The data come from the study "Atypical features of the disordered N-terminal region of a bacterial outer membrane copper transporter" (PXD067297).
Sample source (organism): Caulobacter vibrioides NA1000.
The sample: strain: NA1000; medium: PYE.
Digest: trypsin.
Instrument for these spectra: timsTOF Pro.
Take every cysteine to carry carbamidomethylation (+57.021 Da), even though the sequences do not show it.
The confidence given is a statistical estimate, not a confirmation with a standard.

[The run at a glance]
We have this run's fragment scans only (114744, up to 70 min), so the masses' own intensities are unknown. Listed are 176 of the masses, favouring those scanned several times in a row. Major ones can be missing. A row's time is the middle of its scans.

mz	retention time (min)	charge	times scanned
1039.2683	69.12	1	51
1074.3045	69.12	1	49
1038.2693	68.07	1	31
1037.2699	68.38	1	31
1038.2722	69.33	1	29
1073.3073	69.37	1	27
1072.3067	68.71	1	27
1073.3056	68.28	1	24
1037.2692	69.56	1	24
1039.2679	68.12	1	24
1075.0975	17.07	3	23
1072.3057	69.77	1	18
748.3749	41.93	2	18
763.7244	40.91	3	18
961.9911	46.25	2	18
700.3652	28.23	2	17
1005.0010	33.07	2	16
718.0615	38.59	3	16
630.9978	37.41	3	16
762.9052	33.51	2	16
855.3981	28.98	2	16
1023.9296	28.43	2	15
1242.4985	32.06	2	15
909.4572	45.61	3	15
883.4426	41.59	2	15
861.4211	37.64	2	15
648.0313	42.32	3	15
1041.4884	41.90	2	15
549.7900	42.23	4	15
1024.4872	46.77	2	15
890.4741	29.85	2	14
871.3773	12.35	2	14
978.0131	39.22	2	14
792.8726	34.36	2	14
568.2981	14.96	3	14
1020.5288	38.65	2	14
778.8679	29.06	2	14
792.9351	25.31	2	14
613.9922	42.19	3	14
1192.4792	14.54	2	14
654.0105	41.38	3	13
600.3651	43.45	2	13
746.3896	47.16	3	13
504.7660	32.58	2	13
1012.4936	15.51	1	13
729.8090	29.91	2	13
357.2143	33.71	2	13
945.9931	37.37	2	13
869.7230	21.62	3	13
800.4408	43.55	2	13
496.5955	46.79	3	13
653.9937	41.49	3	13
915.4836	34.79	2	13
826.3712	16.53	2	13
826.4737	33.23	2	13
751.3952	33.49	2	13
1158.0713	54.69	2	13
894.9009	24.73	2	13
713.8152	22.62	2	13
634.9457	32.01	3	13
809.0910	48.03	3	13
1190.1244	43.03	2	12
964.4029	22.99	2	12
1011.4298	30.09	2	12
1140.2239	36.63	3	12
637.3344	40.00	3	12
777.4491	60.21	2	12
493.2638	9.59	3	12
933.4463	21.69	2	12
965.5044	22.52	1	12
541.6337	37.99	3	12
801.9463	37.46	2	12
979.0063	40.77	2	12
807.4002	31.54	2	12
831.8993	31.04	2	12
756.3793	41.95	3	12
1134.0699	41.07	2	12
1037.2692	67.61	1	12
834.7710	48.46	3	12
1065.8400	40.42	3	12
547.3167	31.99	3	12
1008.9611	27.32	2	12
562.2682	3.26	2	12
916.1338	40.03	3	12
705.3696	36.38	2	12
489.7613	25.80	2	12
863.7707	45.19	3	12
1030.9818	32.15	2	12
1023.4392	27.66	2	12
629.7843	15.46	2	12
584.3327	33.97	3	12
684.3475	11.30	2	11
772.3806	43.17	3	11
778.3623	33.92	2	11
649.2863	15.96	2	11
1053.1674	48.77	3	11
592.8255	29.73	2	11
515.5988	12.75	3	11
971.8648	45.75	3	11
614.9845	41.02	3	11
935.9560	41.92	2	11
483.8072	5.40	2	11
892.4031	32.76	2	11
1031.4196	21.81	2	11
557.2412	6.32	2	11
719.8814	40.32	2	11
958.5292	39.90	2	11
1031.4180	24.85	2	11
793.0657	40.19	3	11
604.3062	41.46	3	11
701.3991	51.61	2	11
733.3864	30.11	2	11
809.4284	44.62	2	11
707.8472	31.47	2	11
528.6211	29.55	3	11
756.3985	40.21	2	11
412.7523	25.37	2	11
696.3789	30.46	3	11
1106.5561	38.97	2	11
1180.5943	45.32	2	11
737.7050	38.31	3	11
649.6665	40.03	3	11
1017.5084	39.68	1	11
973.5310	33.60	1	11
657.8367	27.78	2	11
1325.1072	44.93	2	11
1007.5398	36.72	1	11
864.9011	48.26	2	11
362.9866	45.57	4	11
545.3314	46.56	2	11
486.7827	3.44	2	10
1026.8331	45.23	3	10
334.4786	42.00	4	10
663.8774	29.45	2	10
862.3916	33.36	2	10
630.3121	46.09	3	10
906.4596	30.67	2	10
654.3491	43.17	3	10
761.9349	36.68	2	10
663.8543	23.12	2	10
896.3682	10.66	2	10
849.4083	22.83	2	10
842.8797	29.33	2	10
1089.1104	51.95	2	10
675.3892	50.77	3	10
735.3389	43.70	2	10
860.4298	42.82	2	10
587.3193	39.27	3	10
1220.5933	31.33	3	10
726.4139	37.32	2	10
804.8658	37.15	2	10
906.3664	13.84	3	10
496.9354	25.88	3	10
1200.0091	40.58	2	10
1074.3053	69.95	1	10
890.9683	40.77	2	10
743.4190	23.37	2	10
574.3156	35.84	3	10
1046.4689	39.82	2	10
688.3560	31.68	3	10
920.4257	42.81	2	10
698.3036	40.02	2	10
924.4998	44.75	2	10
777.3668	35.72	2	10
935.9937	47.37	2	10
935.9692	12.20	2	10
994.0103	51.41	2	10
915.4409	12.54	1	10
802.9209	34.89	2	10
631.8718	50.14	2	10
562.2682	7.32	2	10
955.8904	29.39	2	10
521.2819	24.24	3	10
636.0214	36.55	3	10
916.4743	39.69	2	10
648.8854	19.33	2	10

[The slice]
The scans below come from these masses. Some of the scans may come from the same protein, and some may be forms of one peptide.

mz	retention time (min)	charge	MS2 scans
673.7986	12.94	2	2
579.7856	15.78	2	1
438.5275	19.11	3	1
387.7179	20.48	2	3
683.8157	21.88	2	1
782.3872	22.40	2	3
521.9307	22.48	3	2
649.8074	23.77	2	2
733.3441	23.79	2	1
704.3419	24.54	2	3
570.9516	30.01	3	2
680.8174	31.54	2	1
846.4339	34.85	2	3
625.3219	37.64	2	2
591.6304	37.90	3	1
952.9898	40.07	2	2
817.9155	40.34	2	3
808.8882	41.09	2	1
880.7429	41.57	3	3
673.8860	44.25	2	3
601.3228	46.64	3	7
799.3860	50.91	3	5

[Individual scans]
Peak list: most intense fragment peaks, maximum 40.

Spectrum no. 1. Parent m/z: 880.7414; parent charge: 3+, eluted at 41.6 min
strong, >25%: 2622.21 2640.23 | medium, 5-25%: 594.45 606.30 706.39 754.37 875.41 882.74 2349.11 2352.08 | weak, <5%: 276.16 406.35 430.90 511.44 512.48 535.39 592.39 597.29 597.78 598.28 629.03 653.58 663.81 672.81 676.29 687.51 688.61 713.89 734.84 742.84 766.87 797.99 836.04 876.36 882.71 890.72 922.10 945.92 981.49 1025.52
Putative peptide: QYNGEGIQHLAMTTDNIYDTVEK
How sure: toss-up, 60%
Matched peaks:
- 276.16: y2
- 754.37: y6
- 981.49: y8
- 2349.11: y21
- 606.30: b11^2
- 597.29: b11-H2O^2
- 597.78: b11-NH3^2
- 2640.23: p
- 598.28: b11-NH3^2+i

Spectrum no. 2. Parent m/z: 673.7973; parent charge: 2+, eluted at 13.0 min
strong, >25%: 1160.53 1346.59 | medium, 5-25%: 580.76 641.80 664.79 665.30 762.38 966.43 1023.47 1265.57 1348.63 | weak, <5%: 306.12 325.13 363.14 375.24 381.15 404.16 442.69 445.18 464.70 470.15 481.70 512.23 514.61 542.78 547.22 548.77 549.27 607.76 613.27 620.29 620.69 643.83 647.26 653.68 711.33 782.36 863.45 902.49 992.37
Putative peptide: ADHGPSANGM[+15.9949]AFR
How sure: very likely, 90%
Matched peaks:
- 711.33: y6
- 782.36: y7
- 1023.47: y10
- 512.23: y10^2
- 1160.53: y11
- 580.76: y11^2
- 381.15: b4
- 548.77: y11-CH4SO^2
- 306.12: b3-H2O
- 363.14: b4-H2O
- 547.22: b6-H2O
- 641.80: p-CH4SO^2
- 664.79: p-H2O^2
- 665.30: p-NH3^2
- 1346.59: p
- 549.27: y11-CH4SO^2+i

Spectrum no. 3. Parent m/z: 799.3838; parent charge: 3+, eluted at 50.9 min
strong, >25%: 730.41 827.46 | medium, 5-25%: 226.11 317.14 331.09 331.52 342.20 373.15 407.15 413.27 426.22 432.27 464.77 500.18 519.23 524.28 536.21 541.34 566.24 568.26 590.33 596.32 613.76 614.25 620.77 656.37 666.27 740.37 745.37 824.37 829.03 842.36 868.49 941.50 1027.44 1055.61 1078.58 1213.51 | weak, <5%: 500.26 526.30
Putative peptide: YGDAGTIYDAWEQVPGAALAEAK
How sure: toss-up, 60%
Matched peaks:
- 730.41: y8
- 827.46: y9
- 407.15: b4
- 1027.44: b10
- 1213.51: b11
- 656.37: y7-NH3
- 373.15: int DAW

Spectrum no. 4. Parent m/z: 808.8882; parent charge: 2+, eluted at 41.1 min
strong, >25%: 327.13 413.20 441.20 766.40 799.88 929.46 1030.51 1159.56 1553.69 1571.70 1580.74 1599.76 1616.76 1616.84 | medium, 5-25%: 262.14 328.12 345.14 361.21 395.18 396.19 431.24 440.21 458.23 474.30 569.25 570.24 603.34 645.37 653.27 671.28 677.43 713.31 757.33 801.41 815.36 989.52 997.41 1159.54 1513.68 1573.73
Putative peptide: QDTIETYYELVDK
How sure: near certain, 99%
Matched peaks:
- 262.14: y2
- 361.21: y3
- 474.30: y4
- 603.34: y5
- 766.40: y6
- 929.46: y7
- 1030.51: y8
- 1159.56: y9
- 345.14: b3
- 458.23: b4
- 327.13: b3-H2O
- 328.12: b3-NH3
- 440.21: b4-H2O
- 441.20: b4-NH3
- 569.25: b5-H2O
- 570.24: b5-NH3
- 671.28: b6-NH3
- 997.41: b8-NH3
- 799.88: p-H2O^2

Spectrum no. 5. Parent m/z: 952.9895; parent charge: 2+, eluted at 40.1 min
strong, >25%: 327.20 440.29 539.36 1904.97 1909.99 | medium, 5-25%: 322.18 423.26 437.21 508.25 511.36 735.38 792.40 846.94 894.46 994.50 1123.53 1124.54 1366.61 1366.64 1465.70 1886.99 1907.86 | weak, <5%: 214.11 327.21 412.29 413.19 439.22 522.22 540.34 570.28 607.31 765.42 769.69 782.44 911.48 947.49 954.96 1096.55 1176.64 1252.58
Putative peptide: VNLIVNEETTGQVADFR
How sure: near certain, 99%
Matched peaks:
- 437.21: y3
- 508.25: y4
- 607.31: y5
- 735.38: y6
- 792.40: y7
- 994.50: y9
- 1123.53: y10
- 1252.58: y11
- 1366.64: y12
- 1465.70: y13
- 327.20: b3
- 440.29: b4
- 539.36: b5
- 782.44: b7
- 911.48: b8
- 423.26: b4-NH3
- 765.42: b7-NH3
- 894.46: b8-NH3
- 1096.55: b10-NH3
- 412.29: a4
- 511.36: a5
- 1904.97: p

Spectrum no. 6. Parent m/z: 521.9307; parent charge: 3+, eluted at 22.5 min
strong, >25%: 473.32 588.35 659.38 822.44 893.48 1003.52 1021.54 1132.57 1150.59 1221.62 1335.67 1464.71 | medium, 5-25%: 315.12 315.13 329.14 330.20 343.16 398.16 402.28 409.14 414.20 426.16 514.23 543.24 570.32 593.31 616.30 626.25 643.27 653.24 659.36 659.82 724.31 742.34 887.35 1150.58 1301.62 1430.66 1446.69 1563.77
Putative peptide: VENAEQAYADAVKR
How sure: near certain, 99%
Matched peaks:
- 402.28: y3
- 473.32: y4
- 588.35: y5
- 659.38: y6
- 330.20: y6^2
- 822.44: y7
- 893.48: y8
- 1021.54: y9
- 1150.58: y10
- 1221.62: y11
- 1335.67: y12
- 1464.71: y13
- 343.16: b3
- 414.20: b4
- 543.24: b5
- 742.34: b7
- 1003.52: y9-H2O
- 1132.57: y10-H2O
- 659.82: y12-NH3^2
- 1446.69: y13-H2O
- 1563.77: p
- 315.13: int ENA
- 329.14: int AEQ

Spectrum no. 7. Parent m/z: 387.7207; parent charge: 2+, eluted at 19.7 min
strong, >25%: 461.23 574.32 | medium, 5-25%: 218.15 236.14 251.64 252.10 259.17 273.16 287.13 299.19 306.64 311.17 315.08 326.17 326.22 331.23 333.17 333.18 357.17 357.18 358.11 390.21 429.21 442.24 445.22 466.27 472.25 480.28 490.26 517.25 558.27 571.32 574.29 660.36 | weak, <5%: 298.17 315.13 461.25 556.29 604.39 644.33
Putative peptide: SLLGADAK
How sure: near certain, 98%
Matched peaks:
- 218.15: y2
- 333.18: y3
- 461.23: y5
- 574.32: y6
- 315.13: int GADA

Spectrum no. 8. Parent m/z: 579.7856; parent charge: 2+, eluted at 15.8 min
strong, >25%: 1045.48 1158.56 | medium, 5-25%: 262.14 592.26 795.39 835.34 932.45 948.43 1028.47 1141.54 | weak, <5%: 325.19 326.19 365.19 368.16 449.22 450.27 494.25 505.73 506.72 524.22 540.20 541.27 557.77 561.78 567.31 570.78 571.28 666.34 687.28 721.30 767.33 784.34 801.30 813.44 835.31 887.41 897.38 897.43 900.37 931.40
Putative peptide: IPLNESQDDK
How sure: near certain, 99%
Matched peaks:
- 262.14: y2
- 592.26: y5
- 721.30: y6
- 835.34: y7
- 948.43: y8
- 1045.48: y9
- 567.31: b5
- 897.43: b8
- 931.40: y8-NH3
- 570.78: p-H2O^2
- 571.28: p-NH3^2
- 1158.56: p
- 325.19: int PLN
Likely also present: INHETDGFVK [z=2] - b3 365.19, y4 450.27, y6 666.34, b7 767.33, y7 795.39, y8 932.45

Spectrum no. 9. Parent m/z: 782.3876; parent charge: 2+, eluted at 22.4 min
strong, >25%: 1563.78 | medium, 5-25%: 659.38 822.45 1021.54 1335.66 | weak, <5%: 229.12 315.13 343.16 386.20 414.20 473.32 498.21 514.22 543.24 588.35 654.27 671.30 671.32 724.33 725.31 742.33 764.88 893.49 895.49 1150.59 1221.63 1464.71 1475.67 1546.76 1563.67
Same neutral mass as scan 6, at another charge and at about the same time. Recurring here: that scan's y6, y7, y8, y9, y10, y11, y12 and y13.
Putative peptide: VENAEQAYADAVKR
How sure: near certain, 99%
Matched peaks:
- 473.32: y4
- 588.35: y5
- 659.38: y6
- 822.45: y7
- 893.49: y8
- 1021.54: y9
- 1150.59: y10
- 1221.63: y11
- 1335.66: y12
- 1464.71: y13
- 229.12: b2
- 343.16: b3
- 414.20: b4
- 543.24: b5
- 671.30: b6
- 742.33: b7
- 654.27: b6-NH3
- 724.33: b7-H2O
- 725.31: b7-NH3
- 386.20: a4
- 1563.78: p
- 315.13: int ENA

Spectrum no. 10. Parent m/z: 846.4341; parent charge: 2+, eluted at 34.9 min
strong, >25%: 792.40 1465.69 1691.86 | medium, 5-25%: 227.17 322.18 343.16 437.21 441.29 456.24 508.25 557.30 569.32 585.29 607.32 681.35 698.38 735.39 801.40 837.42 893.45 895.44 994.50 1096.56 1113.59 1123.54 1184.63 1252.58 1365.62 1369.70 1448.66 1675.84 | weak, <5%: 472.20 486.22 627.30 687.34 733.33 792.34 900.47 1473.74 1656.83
Relative to scan 5, the neutral mass is about 213.11 Da lighter. Shared peaks include scan 5's y4, y5, y6, y7, y9, y10, y11 and y13. Moved by the same mass: scan 5's b4 to 227.17 (b2 here), b7 to 569.32 (b5 here), b8 to 698.38 (b6 here).
Putative peptide: LIVNEETTGQVADFR
How sure: near certain, 99%
Matched peaks:
- 322.18: y2
- 437.21: y3
- 508.25: y4
- 607.32: y5
- 735.39: y6
- 792.40: y7
- 893.45: y8
- 994.50: y9
- 1123.54: y10
- 1252.58: y11
- 1465.69: y13
- 227.17: b2
- 569.32: b5
- 698.38: b6
- 900.47: b8
- 1184.63: b11
- 1448.66: y13-NH3
- 681.35: b6-NH3
- 837.42: p-H2O^2
- 1691.86: p
- 343.16: int VNE
- 456.24: int IVNE

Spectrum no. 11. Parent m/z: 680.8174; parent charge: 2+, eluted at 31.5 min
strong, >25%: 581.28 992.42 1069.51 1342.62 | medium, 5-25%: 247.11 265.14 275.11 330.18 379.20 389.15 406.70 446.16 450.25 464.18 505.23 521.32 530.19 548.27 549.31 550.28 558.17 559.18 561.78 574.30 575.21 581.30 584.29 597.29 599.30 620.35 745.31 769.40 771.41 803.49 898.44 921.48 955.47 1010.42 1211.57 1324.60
Putative peptide: QYNGEGIQHLAM
How sure: near certain, 99%
Matched peaks:
- 599.30: y5
- 769.40: y7
- 898.44: y8
- 955.47: y9
- 1069.51: y10
- 1211.57: b11
- 275.11: b2-NH3
- 389.15: b3-NH3
- 446.16: b4-NH3
- 575.21: b5-NH3
- 745.31: b7-NH3
- 1010.42: b9-NH3
- 505.23: b9-H2O^2
- 561.78: b10-H2O^2
- 597.29: b11-H2O^2
- 379.20: int IQH
- 450.25: int QHLA
- 464.18: int YNGE

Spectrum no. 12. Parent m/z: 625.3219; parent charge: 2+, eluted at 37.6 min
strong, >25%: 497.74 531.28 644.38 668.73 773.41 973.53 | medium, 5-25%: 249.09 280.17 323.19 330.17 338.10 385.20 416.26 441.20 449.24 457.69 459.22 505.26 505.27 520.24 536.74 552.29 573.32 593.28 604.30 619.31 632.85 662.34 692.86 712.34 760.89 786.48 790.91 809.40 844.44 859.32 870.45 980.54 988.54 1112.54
Putative peptide: FESIELDQIR
How sure: near certain, 99%
Matched peaks:
- 416.26: y3
- 531.28: y4
- 644.38: y5
- 973.53: y8
- 459.22: b4-H2O

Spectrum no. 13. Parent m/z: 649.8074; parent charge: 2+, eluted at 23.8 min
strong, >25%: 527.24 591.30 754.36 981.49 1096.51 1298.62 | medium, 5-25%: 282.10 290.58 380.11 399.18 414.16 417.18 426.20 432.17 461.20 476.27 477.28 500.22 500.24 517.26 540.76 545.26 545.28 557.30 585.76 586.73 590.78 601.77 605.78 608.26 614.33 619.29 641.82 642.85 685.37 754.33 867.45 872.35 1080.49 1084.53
Putative peptide: TTDNIYDTVEK
How sure: near certain, 99%
Matched peaks:
- 476.27: y4
- 591.30: y5
- 754.36: y6
- 867.45: y7
- 981.49: y8
- 1096.51: y9
- 432.17: b4
- 545.26: b5
- 590.78: y10-NH3^2
- 414.16: b4-H2O
- 517.26: a5

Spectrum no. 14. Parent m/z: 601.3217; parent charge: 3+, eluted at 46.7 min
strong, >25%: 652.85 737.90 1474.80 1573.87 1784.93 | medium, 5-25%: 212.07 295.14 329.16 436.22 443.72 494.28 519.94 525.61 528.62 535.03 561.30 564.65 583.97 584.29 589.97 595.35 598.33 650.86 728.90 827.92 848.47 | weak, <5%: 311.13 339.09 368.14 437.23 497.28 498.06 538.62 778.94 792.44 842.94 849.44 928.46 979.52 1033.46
Putative peptide: NNVGLDLLDHLTHNVK
How sure: very likely, 90%
Matched peaks:
- 497.28: y4
- 598.33: y5
- 848.47: y7
- 652.85: y11^2
- 1474.80: y13
- 737.90: y13^2
- 1573.87: y14
- 728.90: y13-H2O^2
- 212.07: b2-NH3
- 311.13: b3-NH3

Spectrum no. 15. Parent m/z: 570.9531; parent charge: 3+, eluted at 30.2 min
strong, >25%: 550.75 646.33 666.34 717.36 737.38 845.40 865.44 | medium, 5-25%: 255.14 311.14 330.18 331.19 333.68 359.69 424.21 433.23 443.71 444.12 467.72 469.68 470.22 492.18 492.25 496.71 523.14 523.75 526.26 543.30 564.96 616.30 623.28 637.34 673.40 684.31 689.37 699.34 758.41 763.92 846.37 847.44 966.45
Putative peptide: FRVENAEQAYADAVK
How sure: likely, 80%
Matched peaks:
- 666.34: y6
- 333.68: y6^2
- 737.38: y7
- 865.44: y8
- 433.23: y8^2
- 646.33: b5
- 717.36: b6
- 847.44: y8-H2O
- 689.37: a6

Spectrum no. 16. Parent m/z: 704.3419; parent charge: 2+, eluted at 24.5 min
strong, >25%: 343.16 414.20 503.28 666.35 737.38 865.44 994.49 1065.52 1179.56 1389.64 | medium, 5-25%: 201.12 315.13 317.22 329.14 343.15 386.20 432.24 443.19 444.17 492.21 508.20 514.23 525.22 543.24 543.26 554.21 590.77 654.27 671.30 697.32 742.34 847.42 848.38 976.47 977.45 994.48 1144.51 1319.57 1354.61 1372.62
Compared with scan 9, this peptide measures about 156.09 Da lighter. Shared peaks include that scan's b3, b4, b5, b6 and b7. Shifted by that mass: that scan's y6 to 503.28 (y5 here), y7 to 666.35 (y6 here), y8 to 737.38 (y7 here), y9 to 865.44 (y8 here), y10 to 994.49 (y9 here).
Putative peptide: VENAEQAYADAVK
How sure: near certain, 99%
Matched peaks:
- 317.22: y3
- 432.24: y4
- 503.28: y5
- 666.35: y6
- 737.38: y7
- 865.44: y8
- 994.49: y9
- 1065.52: y10
- 1179.56: y11
- 343.16: b3
- 414.20: b4
- 543.24: b5
- 671.30: b6
- 742.34: b7
- 976.47: y9-H2O
- 977.45: y9-NH3
- 654.27: b6-NH3
- 201.12: a2
- 386.20: a4
- 315.13: int ENA
- 443.19: int NAEQ
- 444.17: int ENAE
- 492.21: int EQAY

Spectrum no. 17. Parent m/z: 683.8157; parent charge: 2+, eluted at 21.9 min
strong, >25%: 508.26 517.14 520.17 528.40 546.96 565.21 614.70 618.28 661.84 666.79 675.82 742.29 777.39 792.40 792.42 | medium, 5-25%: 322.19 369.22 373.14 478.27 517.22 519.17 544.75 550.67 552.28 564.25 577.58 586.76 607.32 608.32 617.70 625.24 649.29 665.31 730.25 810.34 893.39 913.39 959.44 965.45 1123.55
Against scan 10, this peptide measures about 325.24 Da lighter. Recurring here: scan 10's y2, y4, y5 and y10. Moved by the same mass: scan 10's b6 to 373.14 (b3 here).
Putative peptide: NEETTGQVADFR
How sure: near certain, 99%
Matched peaks:
- 322.19: y2
- 508.26: y4
- 607.32: y5
- 1123.55: y10
- 373.14: b3
- 618.28: y11-NH3^2

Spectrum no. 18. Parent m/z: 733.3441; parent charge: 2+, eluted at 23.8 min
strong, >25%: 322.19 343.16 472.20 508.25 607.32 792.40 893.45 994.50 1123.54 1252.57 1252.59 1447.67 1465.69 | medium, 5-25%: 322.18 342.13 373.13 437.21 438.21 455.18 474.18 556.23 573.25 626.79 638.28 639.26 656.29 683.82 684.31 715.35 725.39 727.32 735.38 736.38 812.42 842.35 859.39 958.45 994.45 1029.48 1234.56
Compared with scan 17, the neutral mass is about 99.06 Da heavier. Shared peaks include scan 17's y2, y4, y5 and y10. Shifted by that mass: scan 17's b3 to 472.20 (b4 here).
Putative peptide: VNEETTGQVADFR
How sure: near certain, 99%
Matched peaks:
- 322.19: y2
- 437.21: y3
- 508.25: y4
- 607.32: y5
- 735.38: y6
- 792.40: y7
- 893.45: y8
- 994.50: y9
- 1123.54: y10
- 1252.57: y11
- 626.79: y11^2
- 343.16: b3
- 472.20: b4
- 573.25: b5
- 958.45: b9
- 1029.48: b10
- 1234.56: y11-H2O
- 455.18: b4-NH3
- 556.23: b5-NH3
- 656.29: b6-H2O
- 842.35: b8-NH3
- 1465.69: p
- 373.13: int NEE
- 474.18: int NEET

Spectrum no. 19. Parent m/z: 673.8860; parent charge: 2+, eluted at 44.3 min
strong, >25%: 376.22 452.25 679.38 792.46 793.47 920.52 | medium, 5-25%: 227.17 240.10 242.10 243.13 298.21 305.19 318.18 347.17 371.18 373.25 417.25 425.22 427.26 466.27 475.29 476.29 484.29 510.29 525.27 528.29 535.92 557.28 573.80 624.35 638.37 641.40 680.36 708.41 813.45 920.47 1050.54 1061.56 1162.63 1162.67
Putative peptide: ALIEQLGFVAASK
How sure: near certain, 99%
Matched peaks:
- 376.22: y4
- 475.29: y5
- 679.38: y7
- 792.46: y8
- 920.52: y9
- 1162.63: y11
- 638.37: y12^2
- 298.21: b3
- 427.26: b4
- 452.25: y9-NH3^2
- 243.13: int IE
- 318.18: int LGF

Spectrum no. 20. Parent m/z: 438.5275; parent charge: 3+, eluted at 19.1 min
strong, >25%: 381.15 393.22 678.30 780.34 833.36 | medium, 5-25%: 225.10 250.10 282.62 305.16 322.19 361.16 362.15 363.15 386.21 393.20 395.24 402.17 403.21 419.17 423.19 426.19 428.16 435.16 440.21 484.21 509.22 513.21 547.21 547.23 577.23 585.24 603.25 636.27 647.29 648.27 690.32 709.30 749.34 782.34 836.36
Relative to scan 2, the neutral mass is about 33.02 Da lighter. Recurring here: scan 2's b4. Moved by the same mass: scan 2's y6 to 678.30, y7 to 749.34.
Putative peptide: ADHGPSAN[-17.0265]GMAFR
How sure: likely, 70%
Matched peaks:
- 322.19: y2
- 393.22: y3
- 678.30: y6
- 749.34: y7
- 836.36: y8
- 381.15: b4
- 636.27: b7
- 305.16: y2-NH3
- 363.15: b4-H2O
- 547.23: b6-H2O

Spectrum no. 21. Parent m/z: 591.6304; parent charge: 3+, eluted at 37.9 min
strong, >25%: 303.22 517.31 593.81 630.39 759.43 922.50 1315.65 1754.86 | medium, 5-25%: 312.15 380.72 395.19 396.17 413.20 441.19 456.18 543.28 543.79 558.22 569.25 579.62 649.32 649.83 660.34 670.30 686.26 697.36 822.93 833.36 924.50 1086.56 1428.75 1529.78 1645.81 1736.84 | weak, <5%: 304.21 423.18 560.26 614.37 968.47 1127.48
Relative to scan 4, this peptide measures about 156.11 Da heavier. Shifted by that mass: scan 4's y3 to 517.31 (y4 here), y4 to 630.39 (y5 here), y5 to 759.43 (y6 here), y6 to 922.50 (y7 here), y9 to 1315.65 (y10 here).
Putative peptide: QDTIETYYELVDKR
How sure: near certain, 99%
Matched peaks:
- 303.22: y2
- 517.31: y4
- 630.39: y5
- 759.43: y6
- 922.50: y7
- 543.28: y8^2
- 593.81: y9^2
- 1315.65: y10
- 1529.78: y12
- 649.32: y10-H2O^2
- 441.19: b4-NH3
- 569.25: b5-H2O
- 670.30: b6-H2O
- 833.36: b7-H2O
- 649.83: y10-H2O^2+i

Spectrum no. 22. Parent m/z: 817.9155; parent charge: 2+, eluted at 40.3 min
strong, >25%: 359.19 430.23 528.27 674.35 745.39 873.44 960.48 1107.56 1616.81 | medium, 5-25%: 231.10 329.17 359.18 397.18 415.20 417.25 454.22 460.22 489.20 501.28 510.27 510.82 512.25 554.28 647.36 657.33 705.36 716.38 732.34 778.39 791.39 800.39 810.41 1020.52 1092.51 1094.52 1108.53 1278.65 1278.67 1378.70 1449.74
Putative peptide: GQATGLFSQAMIAPDK
How sure: near certain, 99%
Matched peaks:
- 359.19: y3
- 430.23: y4
- 674.35: y6
- 745.39: y7
- 873.44: y8
- 960.48: y9
- 1107.56: y10
- 554.28: y10^2
- 1378.70: y13
- 1449.74: y14
- 415.20: b5
- 528.27: b6
- 1092.51: b11
- 716.38: y14-H2O^2
- 397.18: b5-H2O
- 510.27: b6-H2O
- 657.33: b7-H2O

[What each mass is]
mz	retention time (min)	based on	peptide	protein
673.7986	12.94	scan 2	ADHGPSANGM[+15.9949]AFR	4-hydroxyphenylpyruvate dioxygenase (A0A0H3CB33)
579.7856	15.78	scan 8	IPLNESQDDK	4-hydroxyphenylpyruvate dioxygenase (A0A0H3CB33)
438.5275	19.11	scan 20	ADHGPSAN[-17.0265]GMAFR (uncertain)	4-hydroxyphenylpyruvate dioxygenase (A0A0H3CB33), if the peptide is right
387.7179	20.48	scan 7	SLLGADAK	4-hydroxyphenylpyruvate dioxygenase (A0A0H3CB33)
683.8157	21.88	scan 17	NEETTGQVADFR	4-hydroxyphenylpyruvate dioxygenase (A0A0H3CB33)
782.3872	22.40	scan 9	VENAEQAYADAVKR	4-hydroxyphenylpyruvate dioxygenase (A0A0H3CB33)
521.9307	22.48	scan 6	VENAEQAYADAVKR	4-hydroxyphenylpyruvate dioxygenase (A0A0H3CB33)
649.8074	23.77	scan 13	TTDNIYDTVEK	4-hydroxyphenylpyruvate dioxygenase (A0A0H3CB33)
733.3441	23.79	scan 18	VNEETTGQVADFR	4-hydroxyphenylpyruvate dioxygenase (A0A0H3CB33)
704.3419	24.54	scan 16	VENAEQAYADAVK	4-hydroxyphenylpyruvate dioxygenase (A0A0H3CB33)
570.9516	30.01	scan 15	FRVENAEQAYADAVK (uncertain)	4-hydroxyphenylpyruvate dioxygenase (A0A0H3CB33), if the peptide is right
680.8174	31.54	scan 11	QYNGEGIQHLAM	4-hydroxyphenylpyruvate dioxygenase (A0A0H3CB33)
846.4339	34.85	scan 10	LIVNEETTGQVADFR	4-hydroxyphenylpyruvate dioxygenase (A0A0H3CB33)
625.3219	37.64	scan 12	FESIELDQIR	4-hydroxyphenylpyruvate dioxygenase (A0A0H3CB33)
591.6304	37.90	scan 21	QDTIETYYELVDKR	4-hydroxyphenylpyruvate dioxygenase (A0A0H3CB33)
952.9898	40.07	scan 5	VNLIVNEETTGQVADFR	4-hydroxyphenylpyruvate dioxygenase (A0A0H3CB33)
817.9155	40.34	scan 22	GQATGLFSQAMIAPDK	4-hydroxyphenylpyruvate dioxygenase (A0A0H3CB33)
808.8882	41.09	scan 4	QDTIETYYELVDK	4-hydroxyphenylpyruvate dioxygenase (A0A0H3CB33)
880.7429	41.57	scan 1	QYNGEGIQHLAMTTDNIYDTVEK (uncertain)	4-hydroxyphenylpyruvate dioxygenase (A0A0H3CB33), if the peptide is right
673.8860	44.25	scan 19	ALIEQLGFVAASK	4-hydroxyphenylpyruvate dioxygenase (A0A0H3CB33)
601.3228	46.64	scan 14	NNVGLDLLDHLTHNVK	4-hydroxyphenylpyruvate dioxygenase (A0A0H3CB33)
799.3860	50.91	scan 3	YGDAGTIYDAWEQVPGAALAEAK (uncertain)	4-hydroxyphenylpyruvate dioxygenase (A0A0H3CB33), if the peptide is right

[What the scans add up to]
- Scans 2, 4, 5, 6, 7, 8, 9, 10, 11, 12, 13, 14, 16, 17, 18, 19, 21 and 22: 17 peptides of 4-hydroxyphenylpyruvate dioxygenase (CCNA_02616, A0A0H3CB33). These scans cover residues 30-42, 56-99, 109-116, 155-170, 197-212, 216-225, 234-256, 265-278 and 340-349 of its 357 residues. Scans 1, 3, 15 and 20 may belong here too.